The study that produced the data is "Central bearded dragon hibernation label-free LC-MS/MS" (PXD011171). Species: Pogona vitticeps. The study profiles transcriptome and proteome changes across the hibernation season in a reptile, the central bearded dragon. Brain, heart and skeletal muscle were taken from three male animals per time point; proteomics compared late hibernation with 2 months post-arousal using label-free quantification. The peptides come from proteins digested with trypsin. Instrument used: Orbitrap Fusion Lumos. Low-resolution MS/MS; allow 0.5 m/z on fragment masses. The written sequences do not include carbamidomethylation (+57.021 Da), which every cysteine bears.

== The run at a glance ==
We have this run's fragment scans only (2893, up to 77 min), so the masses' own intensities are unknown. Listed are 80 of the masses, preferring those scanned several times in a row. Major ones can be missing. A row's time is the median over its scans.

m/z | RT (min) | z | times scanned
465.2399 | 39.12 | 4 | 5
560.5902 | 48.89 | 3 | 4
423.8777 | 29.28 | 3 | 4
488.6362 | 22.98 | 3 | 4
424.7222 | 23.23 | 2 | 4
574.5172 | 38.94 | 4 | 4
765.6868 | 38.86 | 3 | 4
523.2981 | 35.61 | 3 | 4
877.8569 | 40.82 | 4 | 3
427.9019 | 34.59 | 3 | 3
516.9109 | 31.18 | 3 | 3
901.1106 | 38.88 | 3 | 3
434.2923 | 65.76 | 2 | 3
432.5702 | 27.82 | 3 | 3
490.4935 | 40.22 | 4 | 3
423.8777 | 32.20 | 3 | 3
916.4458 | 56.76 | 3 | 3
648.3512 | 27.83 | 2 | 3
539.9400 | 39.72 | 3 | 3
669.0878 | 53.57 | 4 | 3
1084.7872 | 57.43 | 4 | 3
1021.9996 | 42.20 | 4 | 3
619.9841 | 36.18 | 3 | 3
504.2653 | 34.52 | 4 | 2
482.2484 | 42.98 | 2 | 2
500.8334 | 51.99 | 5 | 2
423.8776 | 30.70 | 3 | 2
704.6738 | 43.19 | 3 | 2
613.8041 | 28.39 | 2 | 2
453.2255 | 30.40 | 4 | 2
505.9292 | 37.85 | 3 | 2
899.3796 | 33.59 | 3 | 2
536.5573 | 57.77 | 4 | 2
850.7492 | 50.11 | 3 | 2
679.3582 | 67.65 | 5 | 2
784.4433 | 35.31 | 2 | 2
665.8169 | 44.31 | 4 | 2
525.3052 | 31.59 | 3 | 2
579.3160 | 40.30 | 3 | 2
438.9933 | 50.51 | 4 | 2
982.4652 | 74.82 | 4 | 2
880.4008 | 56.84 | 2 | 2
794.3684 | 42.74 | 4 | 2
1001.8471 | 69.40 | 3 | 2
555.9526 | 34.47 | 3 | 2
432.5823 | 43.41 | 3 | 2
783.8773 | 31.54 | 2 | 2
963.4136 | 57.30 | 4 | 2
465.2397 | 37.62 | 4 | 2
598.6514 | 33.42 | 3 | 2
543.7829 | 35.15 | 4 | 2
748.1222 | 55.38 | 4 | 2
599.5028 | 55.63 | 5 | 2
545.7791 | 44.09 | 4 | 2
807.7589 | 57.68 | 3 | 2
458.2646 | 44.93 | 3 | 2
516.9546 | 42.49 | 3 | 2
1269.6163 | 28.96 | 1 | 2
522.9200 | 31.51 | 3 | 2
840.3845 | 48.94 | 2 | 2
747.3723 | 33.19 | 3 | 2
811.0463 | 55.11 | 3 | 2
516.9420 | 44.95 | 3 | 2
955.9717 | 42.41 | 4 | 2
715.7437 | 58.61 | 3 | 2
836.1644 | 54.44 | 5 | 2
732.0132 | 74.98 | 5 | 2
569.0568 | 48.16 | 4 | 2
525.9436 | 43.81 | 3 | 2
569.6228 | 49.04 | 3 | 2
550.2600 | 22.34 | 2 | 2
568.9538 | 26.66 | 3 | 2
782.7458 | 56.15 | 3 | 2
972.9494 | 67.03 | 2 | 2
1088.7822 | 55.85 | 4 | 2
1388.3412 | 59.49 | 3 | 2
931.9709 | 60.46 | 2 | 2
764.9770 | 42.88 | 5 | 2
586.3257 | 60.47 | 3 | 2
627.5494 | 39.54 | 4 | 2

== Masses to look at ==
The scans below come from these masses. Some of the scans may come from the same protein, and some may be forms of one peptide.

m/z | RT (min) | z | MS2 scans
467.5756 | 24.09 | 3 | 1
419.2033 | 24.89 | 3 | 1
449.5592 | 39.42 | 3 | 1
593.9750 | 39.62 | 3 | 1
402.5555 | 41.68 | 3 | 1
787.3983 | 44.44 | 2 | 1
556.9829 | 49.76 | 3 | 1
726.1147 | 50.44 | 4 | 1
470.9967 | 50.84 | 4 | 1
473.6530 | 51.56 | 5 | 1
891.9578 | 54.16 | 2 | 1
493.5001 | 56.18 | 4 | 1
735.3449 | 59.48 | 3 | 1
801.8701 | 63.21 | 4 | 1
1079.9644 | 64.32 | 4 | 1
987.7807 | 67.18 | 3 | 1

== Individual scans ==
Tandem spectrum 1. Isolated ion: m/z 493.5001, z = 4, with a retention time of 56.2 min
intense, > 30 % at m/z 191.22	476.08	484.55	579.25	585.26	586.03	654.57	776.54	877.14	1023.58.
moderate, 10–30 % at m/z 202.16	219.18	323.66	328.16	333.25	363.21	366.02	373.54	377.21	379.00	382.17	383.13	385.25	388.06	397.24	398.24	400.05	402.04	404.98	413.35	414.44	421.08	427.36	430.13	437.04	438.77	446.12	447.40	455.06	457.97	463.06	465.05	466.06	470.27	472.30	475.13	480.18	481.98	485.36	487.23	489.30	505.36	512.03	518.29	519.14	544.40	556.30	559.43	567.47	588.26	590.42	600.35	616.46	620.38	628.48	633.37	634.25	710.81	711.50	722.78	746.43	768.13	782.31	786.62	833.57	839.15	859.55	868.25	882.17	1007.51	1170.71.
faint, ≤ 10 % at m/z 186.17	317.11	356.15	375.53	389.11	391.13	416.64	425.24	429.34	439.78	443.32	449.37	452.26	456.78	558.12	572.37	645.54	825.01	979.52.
Interpreted peaks: {"377.21": "y3", "505.36": "y4", "633.37": "y5", "746.43": "y6", "1023.58": "y9", "1170.71": "y10", "654.57": "y11^2", "710.81": "y12^2", "776.54": "y13^2", "833.57": "y14^2", "877.14": "y15^2", "585.26": "y15^3", "219.18": "b2", "191.22": "a2"}
Suggested sequence: AFSNMLHFGGYLQKTEK [very strong]
Protein: Troponin T, cardiac muscle isoform X1 (TNNT2, A0ABM5G6F0)

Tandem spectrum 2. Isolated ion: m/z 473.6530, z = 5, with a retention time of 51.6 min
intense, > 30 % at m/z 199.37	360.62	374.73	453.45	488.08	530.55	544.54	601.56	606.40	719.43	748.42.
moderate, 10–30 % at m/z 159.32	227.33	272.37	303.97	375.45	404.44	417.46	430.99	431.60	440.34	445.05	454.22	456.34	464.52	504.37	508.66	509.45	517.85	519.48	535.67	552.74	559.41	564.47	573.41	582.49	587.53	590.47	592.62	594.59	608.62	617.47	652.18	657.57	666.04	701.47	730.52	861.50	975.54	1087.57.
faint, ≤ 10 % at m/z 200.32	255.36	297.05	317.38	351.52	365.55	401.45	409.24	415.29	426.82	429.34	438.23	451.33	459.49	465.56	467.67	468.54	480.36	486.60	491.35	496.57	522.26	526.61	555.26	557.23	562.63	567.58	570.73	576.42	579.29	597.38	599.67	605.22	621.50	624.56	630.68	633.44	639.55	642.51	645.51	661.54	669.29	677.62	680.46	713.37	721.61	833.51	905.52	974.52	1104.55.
Interpreted peaks: {"404.44": "y3", "519.48": "y4", "606.40": "y5", "303.97": "y5^2", "719.43": "y6", "360.62": "y6^2", "905.52": "y7", "453.45": "y7^2", "517.85": "y8^2", "582.49": "y9^2", "639.55": "y10^2", "227.33": "b2", "480.36": "b4", "974.52": "b8", "488.08": "b8^2", "544.54": "b9^2", "601.56": "b10^2", "666.04": "b11^2", "701.47": "y6-18", "576.42": "b5-17", "199.37": "a2", "730.52": "b6 or b12^2"}
Suggested sequence: ILPRLHEDINEEWISDKTR [very strong]
Protein: NADH-ubiquinone oxidoreductase 75 kDa subunit, mitochondrial (NDUFS1, A0ABM5EMY0)

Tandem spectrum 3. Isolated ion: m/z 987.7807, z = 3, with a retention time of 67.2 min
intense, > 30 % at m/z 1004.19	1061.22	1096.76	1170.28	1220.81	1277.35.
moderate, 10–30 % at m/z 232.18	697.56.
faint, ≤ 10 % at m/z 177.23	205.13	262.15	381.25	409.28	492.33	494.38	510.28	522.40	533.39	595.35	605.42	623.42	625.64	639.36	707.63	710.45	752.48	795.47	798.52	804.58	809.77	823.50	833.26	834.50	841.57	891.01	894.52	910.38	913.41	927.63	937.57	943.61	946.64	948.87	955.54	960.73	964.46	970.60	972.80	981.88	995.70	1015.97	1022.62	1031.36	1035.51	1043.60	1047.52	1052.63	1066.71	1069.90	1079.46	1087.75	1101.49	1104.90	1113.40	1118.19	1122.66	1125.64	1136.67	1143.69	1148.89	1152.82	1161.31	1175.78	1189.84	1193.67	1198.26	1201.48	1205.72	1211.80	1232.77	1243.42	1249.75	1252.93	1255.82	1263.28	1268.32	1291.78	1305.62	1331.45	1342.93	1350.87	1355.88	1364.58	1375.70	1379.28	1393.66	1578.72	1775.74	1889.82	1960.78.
Interpreted peaks: {"232.18": "y2", "533.39": "y5", "964.46": "y9", "1393.66": "y13", "697.56": "y13^2", "798.52": "y15^2", "891.01": "y17^2", "1004.19": "y19^2", "1061.22": "y20^2", "1096.76": "y21^2", "1170.28": "y22^2", "1220.81": "y23^2", "1277.35": "y24^2", "1350.87": "y25^2", "1379.28": "y26^2", "205.13": "b2", "262.15": "b3", "409.28": "b4", "522.40": "b5", "623.42": "b6", "841.57": "b8", "1052.63": "b10", "1305.62": "y12-17", "1375.70": "y13-18", "1211.80": "y23-18^2", "605.42": "b6-18", "752.48": "b7-18", "823.50": "b8-18", "937.57": "b9-18", "177.23": "a2", "381.25": "a4", "595.35": "a6"}
Suggested sequence: GFGFITFANPENASDAMRAMNGESVDGR [very strong]
Protein: RNA-binding protein 3 (LOC110081131, A0A6J0TXJ0)

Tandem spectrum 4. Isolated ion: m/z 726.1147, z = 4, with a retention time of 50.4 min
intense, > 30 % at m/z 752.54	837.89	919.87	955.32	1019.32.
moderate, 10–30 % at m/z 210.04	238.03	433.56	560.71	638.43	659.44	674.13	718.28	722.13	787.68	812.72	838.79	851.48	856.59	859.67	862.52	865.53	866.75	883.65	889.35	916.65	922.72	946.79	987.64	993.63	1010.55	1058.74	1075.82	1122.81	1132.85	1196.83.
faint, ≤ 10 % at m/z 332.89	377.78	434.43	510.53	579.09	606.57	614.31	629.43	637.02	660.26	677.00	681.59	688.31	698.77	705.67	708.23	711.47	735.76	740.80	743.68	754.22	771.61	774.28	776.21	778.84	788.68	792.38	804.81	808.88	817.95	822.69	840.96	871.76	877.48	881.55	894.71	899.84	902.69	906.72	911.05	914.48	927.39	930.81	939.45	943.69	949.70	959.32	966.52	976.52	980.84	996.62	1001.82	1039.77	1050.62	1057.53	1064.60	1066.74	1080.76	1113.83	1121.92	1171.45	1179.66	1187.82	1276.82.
Interpreted peaks: {"659.44": "y5", "859.67": "y7", "916.65": "y8", "987.64": "y9", "1058.74": "y10", "674.13": "y12^2", "787.68": "y14^2", "837.89": "y15^2", "919.87": "y16^2", "955.32": "y17^2", "1019.32": "y18^2", "1075.82": "y19^2", "1132.85": "y20^2", "1196.83": "y21^2", "1276.82": "y22^2", "889.35": "y23^3", "638.43": "b5", "865.53": "b7", "433.56": "b7^2", "1064.60": "b9", "922.72": "b15^2", "1057.53": "b19^2", "1187.82": "y21-18^2", "993.63": "b8 or b17^2", "660.26": "y5 13C"}
Suggested sequence: HVLCQNLQAYTARCQAAGAEVKAWR [very strong]
Protein: IgGFc-binding protein-like (LOC110091486, A0A6J0VEL6)

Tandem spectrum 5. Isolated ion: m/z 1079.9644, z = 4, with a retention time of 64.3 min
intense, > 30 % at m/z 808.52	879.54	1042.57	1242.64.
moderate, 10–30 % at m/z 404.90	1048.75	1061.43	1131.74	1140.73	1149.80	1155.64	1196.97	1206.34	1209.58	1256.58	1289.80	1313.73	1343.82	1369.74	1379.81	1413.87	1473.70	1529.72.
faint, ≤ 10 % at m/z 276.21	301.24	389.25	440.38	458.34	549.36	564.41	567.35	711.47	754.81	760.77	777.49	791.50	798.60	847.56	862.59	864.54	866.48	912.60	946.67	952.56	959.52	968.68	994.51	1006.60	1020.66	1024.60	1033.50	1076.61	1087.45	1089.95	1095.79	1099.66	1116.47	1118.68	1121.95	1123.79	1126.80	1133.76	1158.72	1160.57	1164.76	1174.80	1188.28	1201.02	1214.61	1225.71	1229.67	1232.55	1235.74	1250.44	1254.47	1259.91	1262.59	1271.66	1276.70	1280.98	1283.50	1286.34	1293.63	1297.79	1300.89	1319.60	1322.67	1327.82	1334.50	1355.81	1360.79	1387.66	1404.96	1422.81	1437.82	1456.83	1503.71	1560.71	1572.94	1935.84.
Interpreted peaks: {"276.21": "y2", "564.41": "y4", "711.47": "y5", "808.52": "y6", "404.90": "y6^2", "879.54": "y7", "440.38": "y7^2", "1042.57": "y8", "1155.64": "y9", "1242.64": "y10", "1313.73": "y11", "1473.70": "y12", "1560.71": "y13", "1061.43": "y18^2", "567.35": "b5", "777.49": "b7", "864.54": "b8", "1935.84": "b17", "968.68": "b17^2", "1048.75": "b18^2", "1149.80": "b20^2", "1206.34": "b21^2", "1286.34": "b22^2", "1343.82": "b23^2", "1422.81": "b25^2", "791.50": "y6-17", "1225.71": "y10-17", "389.25": "b4-18", "549.36": "b5-18", "1140.73": "b20-18^2", "1413.87": "b25-18^2", "1572.94": "b28-18^2", "1024.60": "b9 or y8-18"}
Suggested sequence: TASFCPISCPANSHYEICTTLCDASCASLYAPFQCTR [very strong]
Protein: IgGFc-binding protein-like (LOC110091486, A0A6J0VEL6)

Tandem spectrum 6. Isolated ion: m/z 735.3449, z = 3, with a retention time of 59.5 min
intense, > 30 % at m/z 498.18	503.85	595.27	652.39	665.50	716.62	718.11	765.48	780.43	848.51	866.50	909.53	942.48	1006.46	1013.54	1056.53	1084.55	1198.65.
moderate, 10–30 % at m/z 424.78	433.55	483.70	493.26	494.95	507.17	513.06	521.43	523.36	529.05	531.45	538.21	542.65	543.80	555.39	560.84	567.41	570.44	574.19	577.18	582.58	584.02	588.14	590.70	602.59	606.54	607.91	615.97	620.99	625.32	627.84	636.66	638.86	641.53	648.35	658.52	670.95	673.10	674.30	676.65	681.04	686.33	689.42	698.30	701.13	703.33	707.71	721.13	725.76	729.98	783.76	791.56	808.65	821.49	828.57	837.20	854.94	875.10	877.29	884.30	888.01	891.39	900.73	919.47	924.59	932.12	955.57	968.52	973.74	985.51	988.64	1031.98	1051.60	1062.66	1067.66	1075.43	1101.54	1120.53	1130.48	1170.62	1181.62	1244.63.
Interpreted peaks: {"595.27": "y5", "780.43": "y7", "909.53": "y8", "1006.46": "y9", "503.85": "y9^2", "1120.53": "y10", "560.84": "y10^2", "652.39": "b6", "765.48": "b7", "866.50": "b8", "1013.54": "b9", "1084.55": "b10", "1198.65": "b11", "891.39": "y8-18", "848.51": "b8-18", "648.35": "b12^2 or y6-18"}
Suggested sequence: SRGFGFITFANPENASDAM[+15.9949]R [very strong]
Protein: RNA-binding protein 3 (LOC110081131, A0A6J0TXJ0)

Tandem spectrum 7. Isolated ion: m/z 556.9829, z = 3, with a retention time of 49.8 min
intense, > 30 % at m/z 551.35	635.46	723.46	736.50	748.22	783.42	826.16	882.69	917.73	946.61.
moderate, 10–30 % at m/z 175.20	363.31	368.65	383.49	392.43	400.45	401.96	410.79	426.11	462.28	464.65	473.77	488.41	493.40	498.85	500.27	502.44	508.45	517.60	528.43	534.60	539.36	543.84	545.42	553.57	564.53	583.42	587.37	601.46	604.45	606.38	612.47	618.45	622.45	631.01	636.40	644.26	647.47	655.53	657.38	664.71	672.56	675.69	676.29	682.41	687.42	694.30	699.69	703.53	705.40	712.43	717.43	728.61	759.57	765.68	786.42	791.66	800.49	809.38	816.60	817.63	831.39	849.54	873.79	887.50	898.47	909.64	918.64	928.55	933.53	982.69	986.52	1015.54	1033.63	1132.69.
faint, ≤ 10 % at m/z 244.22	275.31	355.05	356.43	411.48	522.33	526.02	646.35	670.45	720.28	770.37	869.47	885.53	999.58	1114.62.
Interpreted peaks: {"275.31": "y2", "488.41": "y4", "635.46": "y5", "736.50": "y6", "849.54": "y7", "946.61": "y8", "473.77": "y8^2", "1033.63": "y9", "1132.69": "y10", "631.01": "y11^2", "748.22": "y13^2", "791.66": "y14^2", "175.20": "b2", "723.46": "b7", "410.79": "b8^2", "933.53": "b9", "618.45": "y5-17 or b6-18", "551.35": "p-18^3"}
Suggested sequence: SSSFKVSPLTFNVKK [very strong]
Protein: Caveolae-associated protein 2 (CAVIN2, A0A6J0UZT4)

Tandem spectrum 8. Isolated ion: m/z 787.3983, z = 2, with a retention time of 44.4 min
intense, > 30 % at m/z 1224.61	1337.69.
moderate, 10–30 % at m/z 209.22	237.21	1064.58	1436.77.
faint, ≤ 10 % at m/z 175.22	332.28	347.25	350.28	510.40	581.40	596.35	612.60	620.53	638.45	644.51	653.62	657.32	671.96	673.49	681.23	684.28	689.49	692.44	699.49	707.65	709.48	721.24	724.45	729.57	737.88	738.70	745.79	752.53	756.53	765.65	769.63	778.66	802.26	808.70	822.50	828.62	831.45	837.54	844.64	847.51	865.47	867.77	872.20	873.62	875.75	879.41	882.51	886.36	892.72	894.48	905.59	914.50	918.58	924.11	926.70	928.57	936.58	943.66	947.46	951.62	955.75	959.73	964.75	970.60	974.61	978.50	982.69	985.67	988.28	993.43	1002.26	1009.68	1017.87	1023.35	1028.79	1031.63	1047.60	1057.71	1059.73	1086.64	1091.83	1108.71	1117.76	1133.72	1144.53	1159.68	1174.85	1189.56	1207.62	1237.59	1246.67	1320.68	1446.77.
Interpreted peaks: {"581.40": "y5", "709.48": "y6", "822.50": "y7", "936.58": "y8", "1224.61": "y10", "1337.69": "y11", "1436.77": "y12", "237.21": "b2", "350.28": "b3", "638.45": "b5", "752.53": "b6", "865.47": "b7", "993.43": "b8", "692.44": "y6-17", "918.58": "y8-18", "1207.62": "y10-17", "1320.68": "y11-17", "332.28": "b3-18", "847.51": "b7-18", "209.22": "a2", "724.45": "a6", "837.54": "a7", "1064.58": "y9 or b9"}
Suggested sequence: HVLCQNLQAYTAR [very strong]
Protein: IgGFc-binding protein-like (LOC110091486, A0A6J0VEL6)

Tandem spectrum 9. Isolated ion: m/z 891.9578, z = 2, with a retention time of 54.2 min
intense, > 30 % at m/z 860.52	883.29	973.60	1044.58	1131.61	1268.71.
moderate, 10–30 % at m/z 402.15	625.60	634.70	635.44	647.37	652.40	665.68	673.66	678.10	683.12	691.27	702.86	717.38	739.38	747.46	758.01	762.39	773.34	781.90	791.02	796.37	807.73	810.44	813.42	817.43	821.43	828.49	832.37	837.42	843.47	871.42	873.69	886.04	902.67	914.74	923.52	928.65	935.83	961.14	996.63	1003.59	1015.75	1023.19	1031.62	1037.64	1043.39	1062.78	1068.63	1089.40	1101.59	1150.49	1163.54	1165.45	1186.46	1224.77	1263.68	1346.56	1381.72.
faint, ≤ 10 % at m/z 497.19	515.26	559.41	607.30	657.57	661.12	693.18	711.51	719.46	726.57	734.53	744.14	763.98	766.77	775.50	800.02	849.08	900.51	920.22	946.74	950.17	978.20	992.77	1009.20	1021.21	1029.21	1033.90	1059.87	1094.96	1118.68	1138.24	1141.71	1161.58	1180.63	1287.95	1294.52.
Interpreted peaks: {"559.41": "y5", "860.52": "y8", "973.60": "y9", "1044.58": "y10", "1131.61": "y11", "1268.71": "y12", "1381.72": "y13", "402.15": "b5", "515.26": "b6", "652.40": "b7", "739.38": "b8", "810.44": "b9", "923.52": "b10", "843.47": "y8-17", "497.19": "b6-18", "883.29": "p-18^2"}
Suggested sequence: SDGAALHSAISTIAQNAR [very strong]
Protein: NADH-ubiquinone oxidoreductase 75 kDa subunit, mitochondrial (NDUFS1, A0ABM5EMY0)

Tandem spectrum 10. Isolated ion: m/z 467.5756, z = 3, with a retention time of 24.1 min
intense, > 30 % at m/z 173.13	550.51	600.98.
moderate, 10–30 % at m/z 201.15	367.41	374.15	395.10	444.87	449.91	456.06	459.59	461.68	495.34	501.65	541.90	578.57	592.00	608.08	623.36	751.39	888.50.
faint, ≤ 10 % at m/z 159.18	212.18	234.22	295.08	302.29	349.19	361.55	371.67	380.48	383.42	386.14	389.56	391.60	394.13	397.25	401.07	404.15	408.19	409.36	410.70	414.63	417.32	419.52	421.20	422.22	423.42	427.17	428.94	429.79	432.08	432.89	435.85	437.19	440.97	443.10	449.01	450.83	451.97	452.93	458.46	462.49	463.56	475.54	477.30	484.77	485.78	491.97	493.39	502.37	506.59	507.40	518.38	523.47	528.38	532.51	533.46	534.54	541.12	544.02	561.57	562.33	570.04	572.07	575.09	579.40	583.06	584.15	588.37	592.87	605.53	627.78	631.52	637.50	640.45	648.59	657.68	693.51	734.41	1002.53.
Interpreted peaks: {"234.22": "y2", "408.19": "y4", "495.34": "y5", "623.36": "y6", "751.39": "y7", "888.50": "y8", "1002.53": "y9", "501.65": "y9^2", "550.51": "y10^2", "600.98": "y11^2", "401.07": "y11^3", "201.15": "b2", "302.29": "b3", "477.30": "y5-18", "592.00": "y11-18^2", "173.13": "a2", "367.41": "y7-18^2 or y10^3", "444.87": "y8^2 or b8-18^2", "461.68": "p-18^3"}
Suggested sequence: SLTPNHQKSSSSK [very strong]
Protein: Caveolae-associated protein 2 (CAVIN2, A0A6J0UZT4)

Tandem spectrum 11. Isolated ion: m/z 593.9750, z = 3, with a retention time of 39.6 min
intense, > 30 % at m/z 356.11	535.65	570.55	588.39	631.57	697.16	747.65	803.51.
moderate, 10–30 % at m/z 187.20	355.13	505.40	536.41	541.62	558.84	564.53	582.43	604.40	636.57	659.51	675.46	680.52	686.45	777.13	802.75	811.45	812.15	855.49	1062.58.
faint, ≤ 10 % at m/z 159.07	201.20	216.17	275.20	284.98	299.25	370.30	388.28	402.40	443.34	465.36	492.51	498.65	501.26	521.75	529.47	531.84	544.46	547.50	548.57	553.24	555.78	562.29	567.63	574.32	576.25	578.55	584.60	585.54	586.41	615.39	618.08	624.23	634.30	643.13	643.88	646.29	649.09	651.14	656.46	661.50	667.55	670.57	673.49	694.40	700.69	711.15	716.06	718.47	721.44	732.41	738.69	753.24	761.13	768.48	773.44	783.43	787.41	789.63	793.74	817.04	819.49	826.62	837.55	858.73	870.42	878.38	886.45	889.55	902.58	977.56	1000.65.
Interpreted peaks: {"275.20": "y3", "505.40": "y5", "604.40": "y6", "675.46": "y7", "803.51": "y8", "402.40": "y8^2", "902.58": "y9", "1062.58": "y10", "531.84": "y10^2", "355.13": "y10^3", "631.57": "y12^2", "697.16": "y13^2", "747.65": "y14^2", "811.45": "y15^2", "541.62": "y15^3", "570.55": "y16^3", "159.07": "b2", "388.28": "b4", "718.47": "b7", "878.38": "b8", "977.56": "b9", "753.24": "b14^2", "586.41": "y6-18", "501.26": "b5-18", "588.39": "p-18^3"}
Suggested sequence: ASQTMAKCVKAVTEGAK [very strong]
Protein: NADH-ubiquinone oxidoreductase 75 kDa subunit, mitochondrial (NDUFS1, A0ABM5EMY0)

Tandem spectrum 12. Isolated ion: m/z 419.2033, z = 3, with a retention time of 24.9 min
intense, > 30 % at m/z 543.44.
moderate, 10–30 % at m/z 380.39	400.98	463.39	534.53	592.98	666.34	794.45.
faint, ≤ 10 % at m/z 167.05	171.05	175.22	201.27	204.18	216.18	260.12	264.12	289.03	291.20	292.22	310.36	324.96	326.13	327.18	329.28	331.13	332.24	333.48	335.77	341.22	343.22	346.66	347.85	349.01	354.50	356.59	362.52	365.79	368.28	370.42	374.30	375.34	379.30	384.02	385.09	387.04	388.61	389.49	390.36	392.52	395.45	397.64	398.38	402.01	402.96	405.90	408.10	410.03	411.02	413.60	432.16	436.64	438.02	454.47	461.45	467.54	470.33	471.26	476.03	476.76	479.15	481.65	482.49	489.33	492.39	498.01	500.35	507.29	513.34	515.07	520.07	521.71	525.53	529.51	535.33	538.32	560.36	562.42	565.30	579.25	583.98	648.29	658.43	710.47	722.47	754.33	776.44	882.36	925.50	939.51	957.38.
Interpreted peaks: {"204.18": "y2", "332.24": "y3", "579.25": "y5", "666.34": "y6", "794.45": "y7", "397.64": "y7^2", "925.50": "y8", "463.39": "y8^2", "543.44": "y9^2", "362.52": "y9^3", "592.98": "y10^2", "171.05": "b2", "331.13": "b3", "534.53": "y9-18^2"}
Suggested sequence: AVCMKSSCKGK [very strong]
Protein: IgGFc-binding protein-like (LOC110091486, A0A6J0VEL6)

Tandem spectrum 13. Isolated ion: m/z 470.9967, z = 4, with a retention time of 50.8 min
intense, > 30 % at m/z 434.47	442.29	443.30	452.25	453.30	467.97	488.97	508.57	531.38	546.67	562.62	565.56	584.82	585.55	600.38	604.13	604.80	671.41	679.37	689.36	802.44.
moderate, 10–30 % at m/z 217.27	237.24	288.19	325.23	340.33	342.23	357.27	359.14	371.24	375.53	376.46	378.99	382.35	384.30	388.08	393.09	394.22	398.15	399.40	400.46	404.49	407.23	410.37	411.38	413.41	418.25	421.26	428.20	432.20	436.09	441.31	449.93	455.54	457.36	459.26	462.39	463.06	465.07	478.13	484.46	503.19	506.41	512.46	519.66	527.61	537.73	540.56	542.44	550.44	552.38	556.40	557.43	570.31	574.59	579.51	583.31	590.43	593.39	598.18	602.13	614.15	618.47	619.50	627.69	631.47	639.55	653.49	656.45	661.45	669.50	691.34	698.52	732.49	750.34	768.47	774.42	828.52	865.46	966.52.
Interpreted peaks: {"371.24": "y3", "679.37": "y6", "750.34": "y7", "865.46": "y8", "966.52": "y9", "540.56": "y10^2", "488.97": "y14^3", "418.25": "b3", "531.38": "b4", "689.36": "b6", "802.44": "b7", "732.49": "y14^2 or y7-18"}
Suggested sequence: CRTIASLLTDAPNPHSK [very strong]
Protein: Synaptopodin 2-like protein (SYNPO2L, A0A6J0TH30)

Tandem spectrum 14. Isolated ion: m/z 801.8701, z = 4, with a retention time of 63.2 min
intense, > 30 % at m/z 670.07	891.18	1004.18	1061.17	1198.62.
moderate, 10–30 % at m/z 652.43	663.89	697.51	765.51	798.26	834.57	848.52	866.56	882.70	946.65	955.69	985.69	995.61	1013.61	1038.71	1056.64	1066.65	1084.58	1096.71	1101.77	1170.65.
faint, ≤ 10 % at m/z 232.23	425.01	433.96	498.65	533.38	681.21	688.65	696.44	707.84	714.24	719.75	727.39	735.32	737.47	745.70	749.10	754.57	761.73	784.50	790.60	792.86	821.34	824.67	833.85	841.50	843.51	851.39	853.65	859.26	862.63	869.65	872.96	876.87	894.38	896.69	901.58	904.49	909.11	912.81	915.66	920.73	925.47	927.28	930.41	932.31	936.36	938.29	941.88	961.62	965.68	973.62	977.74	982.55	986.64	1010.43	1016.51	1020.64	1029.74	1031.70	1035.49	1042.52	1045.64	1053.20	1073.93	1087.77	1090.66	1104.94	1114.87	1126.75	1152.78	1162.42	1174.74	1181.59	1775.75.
Relative to scan 3, the neutral mass is about 243.13 Da heavier. The peaks in common include that scan's y2, y5, y13^2, y15^2, y17^2, y19^2, y20^2 and y21^2. Moved by the same mass: that scan's b4 to 652.43 (b6 here), b5 to 765.51 (b7 here), b6 to 866.56 (b8 here), b8 to 1084.58 (b10 here).
Interpreted peaks: {"232.23": "y2", "533.38": "y5", "1035.49": "y10", "697.51": "y13^2", "798.26": "y15^2", "833.85": "y16^2", "891.18": "y17^2", "955.69": "y18^2", "1004.18": "y19^2", "670.07": "y19^3", "1061.17": "y20^2", "1096.71": "y21^2", "652.43": "b6", "765.51": "b7", "866.56": "b8", "433.96": "b8^2", "1013.61": "b9", "1084.58": "b10", "1198.62": "b11", "946.65": "y18-18^2", "1087.77": "y21-18^2", "995.61": "b9-18", "1066.65": "b10-18", "737.47": "a7", "985.69": "a9", "1056.64": "a10", "848.52": "b8-18 or b24^3"}
Suggested sequence: SRGFGFITFANPENASDAMRAMNGESVDGR [very strong]
Protein: RNA-binding protein 3 (LOC110081131, A0A6J0TXJ0)

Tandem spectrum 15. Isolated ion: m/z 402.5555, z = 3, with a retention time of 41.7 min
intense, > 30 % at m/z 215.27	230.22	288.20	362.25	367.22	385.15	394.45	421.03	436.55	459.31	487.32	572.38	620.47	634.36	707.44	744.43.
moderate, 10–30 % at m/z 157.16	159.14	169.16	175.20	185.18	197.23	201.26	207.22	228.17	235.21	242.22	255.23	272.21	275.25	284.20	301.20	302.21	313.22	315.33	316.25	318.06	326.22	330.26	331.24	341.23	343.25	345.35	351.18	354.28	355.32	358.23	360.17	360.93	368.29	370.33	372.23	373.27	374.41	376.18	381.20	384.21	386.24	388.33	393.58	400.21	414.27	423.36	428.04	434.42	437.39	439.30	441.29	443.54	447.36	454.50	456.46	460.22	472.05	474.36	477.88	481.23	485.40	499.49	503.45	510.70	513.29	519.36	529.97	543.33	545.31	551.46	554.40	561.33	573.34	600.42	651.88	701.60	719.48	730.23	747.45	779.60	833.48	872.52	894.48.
Interpreted peaks: {"275.25": "y3", "362.25": "y4", "459.31": "y5", "230.22": "y5^2", "572.38": "y6", "744.43": "y8", "872.52": "y9", "436.55": "y9^2", "529.97": "y11^2", "235.21": "b2", "519.36": "b5", "634.36": "b6", "747.45": "b7", "374.41": "b7^2", "441.29": "y5-18", "316.25": "b3-18", "460.22": "y5 13C", "573.34": "y6 13C"}
Suggested sequence: FSVKGDIPSGAK [very strong]
Protein: Galectin (LGALS1, A0A6J0T442)

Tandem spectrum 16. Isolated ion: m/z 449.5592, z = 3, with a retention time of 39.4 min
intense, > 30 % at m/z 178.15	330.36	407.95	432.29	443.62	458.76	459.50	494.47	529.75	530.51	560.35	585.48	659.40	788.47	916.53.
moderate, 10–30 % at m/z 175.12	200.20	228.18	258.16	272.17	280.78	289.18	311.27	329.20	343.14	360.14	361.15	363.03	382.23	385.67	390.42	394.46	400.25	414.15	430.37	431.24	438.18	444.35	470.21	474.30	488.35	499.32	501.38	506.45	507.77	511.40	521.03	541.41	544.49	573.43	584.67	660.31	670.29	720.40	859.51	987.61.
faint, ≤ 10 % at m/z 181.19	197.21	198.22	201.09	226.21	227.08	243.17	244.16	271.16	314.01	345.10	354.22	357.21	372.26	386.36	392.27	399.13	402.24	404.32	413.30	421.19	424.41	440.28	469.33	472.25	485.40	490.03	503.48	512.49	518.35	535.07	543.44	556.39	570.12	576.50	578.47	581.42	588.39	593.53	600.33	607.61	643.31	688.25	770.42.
Against scan 4, this peptide measures about 1554.77 Da lighter. Recurring here: scan 4's y5, y7, y8 and y9.
Interpreted peaks: {"175.12": "y1", "361.15": "y2", "432.29": "y3", "560.35": "y4", "659.40": "y5", "788.47": "y6", "859.51": "y7", "430.37": "y7^2", "916.53": "y8", "987.61": "y9", "494.47": "y9^2", "529.75": "y10^2", "289.18": "b2", "360.14": "b3", "688.25": "b7", "414.15": "b4-17", "470.21": "b5-18", "670.29": "b7-18", "271.16": "b6-18^2 or b2-18", "343.14": "b3-17 or y2-18", "443.62": "p-18^3", "660.31": "y5 13C"}
Suggested sequence: CQAAGAEVKAWR [very strong]
Protein: IgGFc-binding protein-like (LOC110091486, A0A6J0VEL6)

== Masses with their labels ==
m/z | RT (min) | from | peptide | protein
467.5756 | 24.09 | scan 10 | SLTPNHQKSSSSK | CAVIN2
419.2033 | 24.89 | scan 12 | AVCMKSSCKGK | IgGFc-binding protein-like (A0A6J0VEL6)
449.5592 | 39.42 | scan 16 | CQAAGAEVKAWR | IgGFc-binding protein-like (A0A6J0VEL6)
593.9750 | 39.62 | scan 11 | ASQTMAKCVKAVTEGAK | NDUFS1
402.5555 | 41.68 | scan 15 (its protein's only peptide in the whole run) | FSVKGDIPSGAK | LGALS1 (rests on one peptide)
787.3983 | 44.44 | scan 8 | HVLCQNLQAYTAR | IgGFc-binding protein-like (A0A6J0VEL6)
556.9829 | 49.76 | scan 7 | SSSFKVSPLTFNVKK | CAVIN2
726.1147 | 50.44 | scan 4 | HVLCQNLQAYTARCQAAGAEVKAWR | IgGFc-binding protein-like (A0A6J0VEL6)
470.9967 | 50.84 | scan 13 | CRTIASLLTDAPNPHSK | SYNPO2L
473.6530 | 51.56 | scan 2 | ILPRLHEDINEEWISDKTR | NDUFS1
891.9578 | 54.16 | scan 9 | SDGAALHSAISTIAQNAR | NDUFS1
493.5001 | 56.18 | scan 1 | AFSNMLHFGGYLQKTEK | TNNT2
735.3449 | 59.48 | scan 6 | SRGFGFITFANPENASDAM[+15.9949]R | RNA-binding protein 3 (A0A6J0TXJ0)
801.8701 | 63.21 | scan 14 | SRGFGFITFANPENASDAMRAMNGESVDGR | RNA-binding protein 3 (A0A6J0TXJ0)
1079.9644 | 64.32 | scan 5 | TASFCPISCPANSHYEICTTLCDASCASLYAPFQCTR | IgGFc-binding protein-like (A0A6J0VEL6)
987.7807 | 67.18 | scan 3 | GFGFITFANPENASDAMRAMNGESVDGR | RNA-binding protein 3 (A0A6J0TXJ0)

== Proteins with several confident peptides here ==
- Scans 2, 9 and 11: 3 peptides of NADH-ubiquinone oxidoreductase 75 kDa subunit, mitochondrial (NDUFS1, A0ABM5EMY0). These scans cover residues 274-292, 485-502 and 704-720 of its 728 residues.
- Scans 3, 6 and 14: 3 peptides of RNA-binding protein 3 (LOC110081131, A0A6J0TXJ0). These scans cover residues 46-75 of its 152 residues.
- Scans 4, 5, 8, 12 and 16: 5 peptides of IgGFc-binding protein-like (LOC110091486, A0A6J0VEL6). These scans cover residues 532-542 and 1189-1250 of its 1505 residues.
- Scans 7 and 10: 2 peptides of Caveolae-associated protein 2 (CAVIN2, A0A6J0UZT4). These scans cover residues 284-311 of its 439 residues.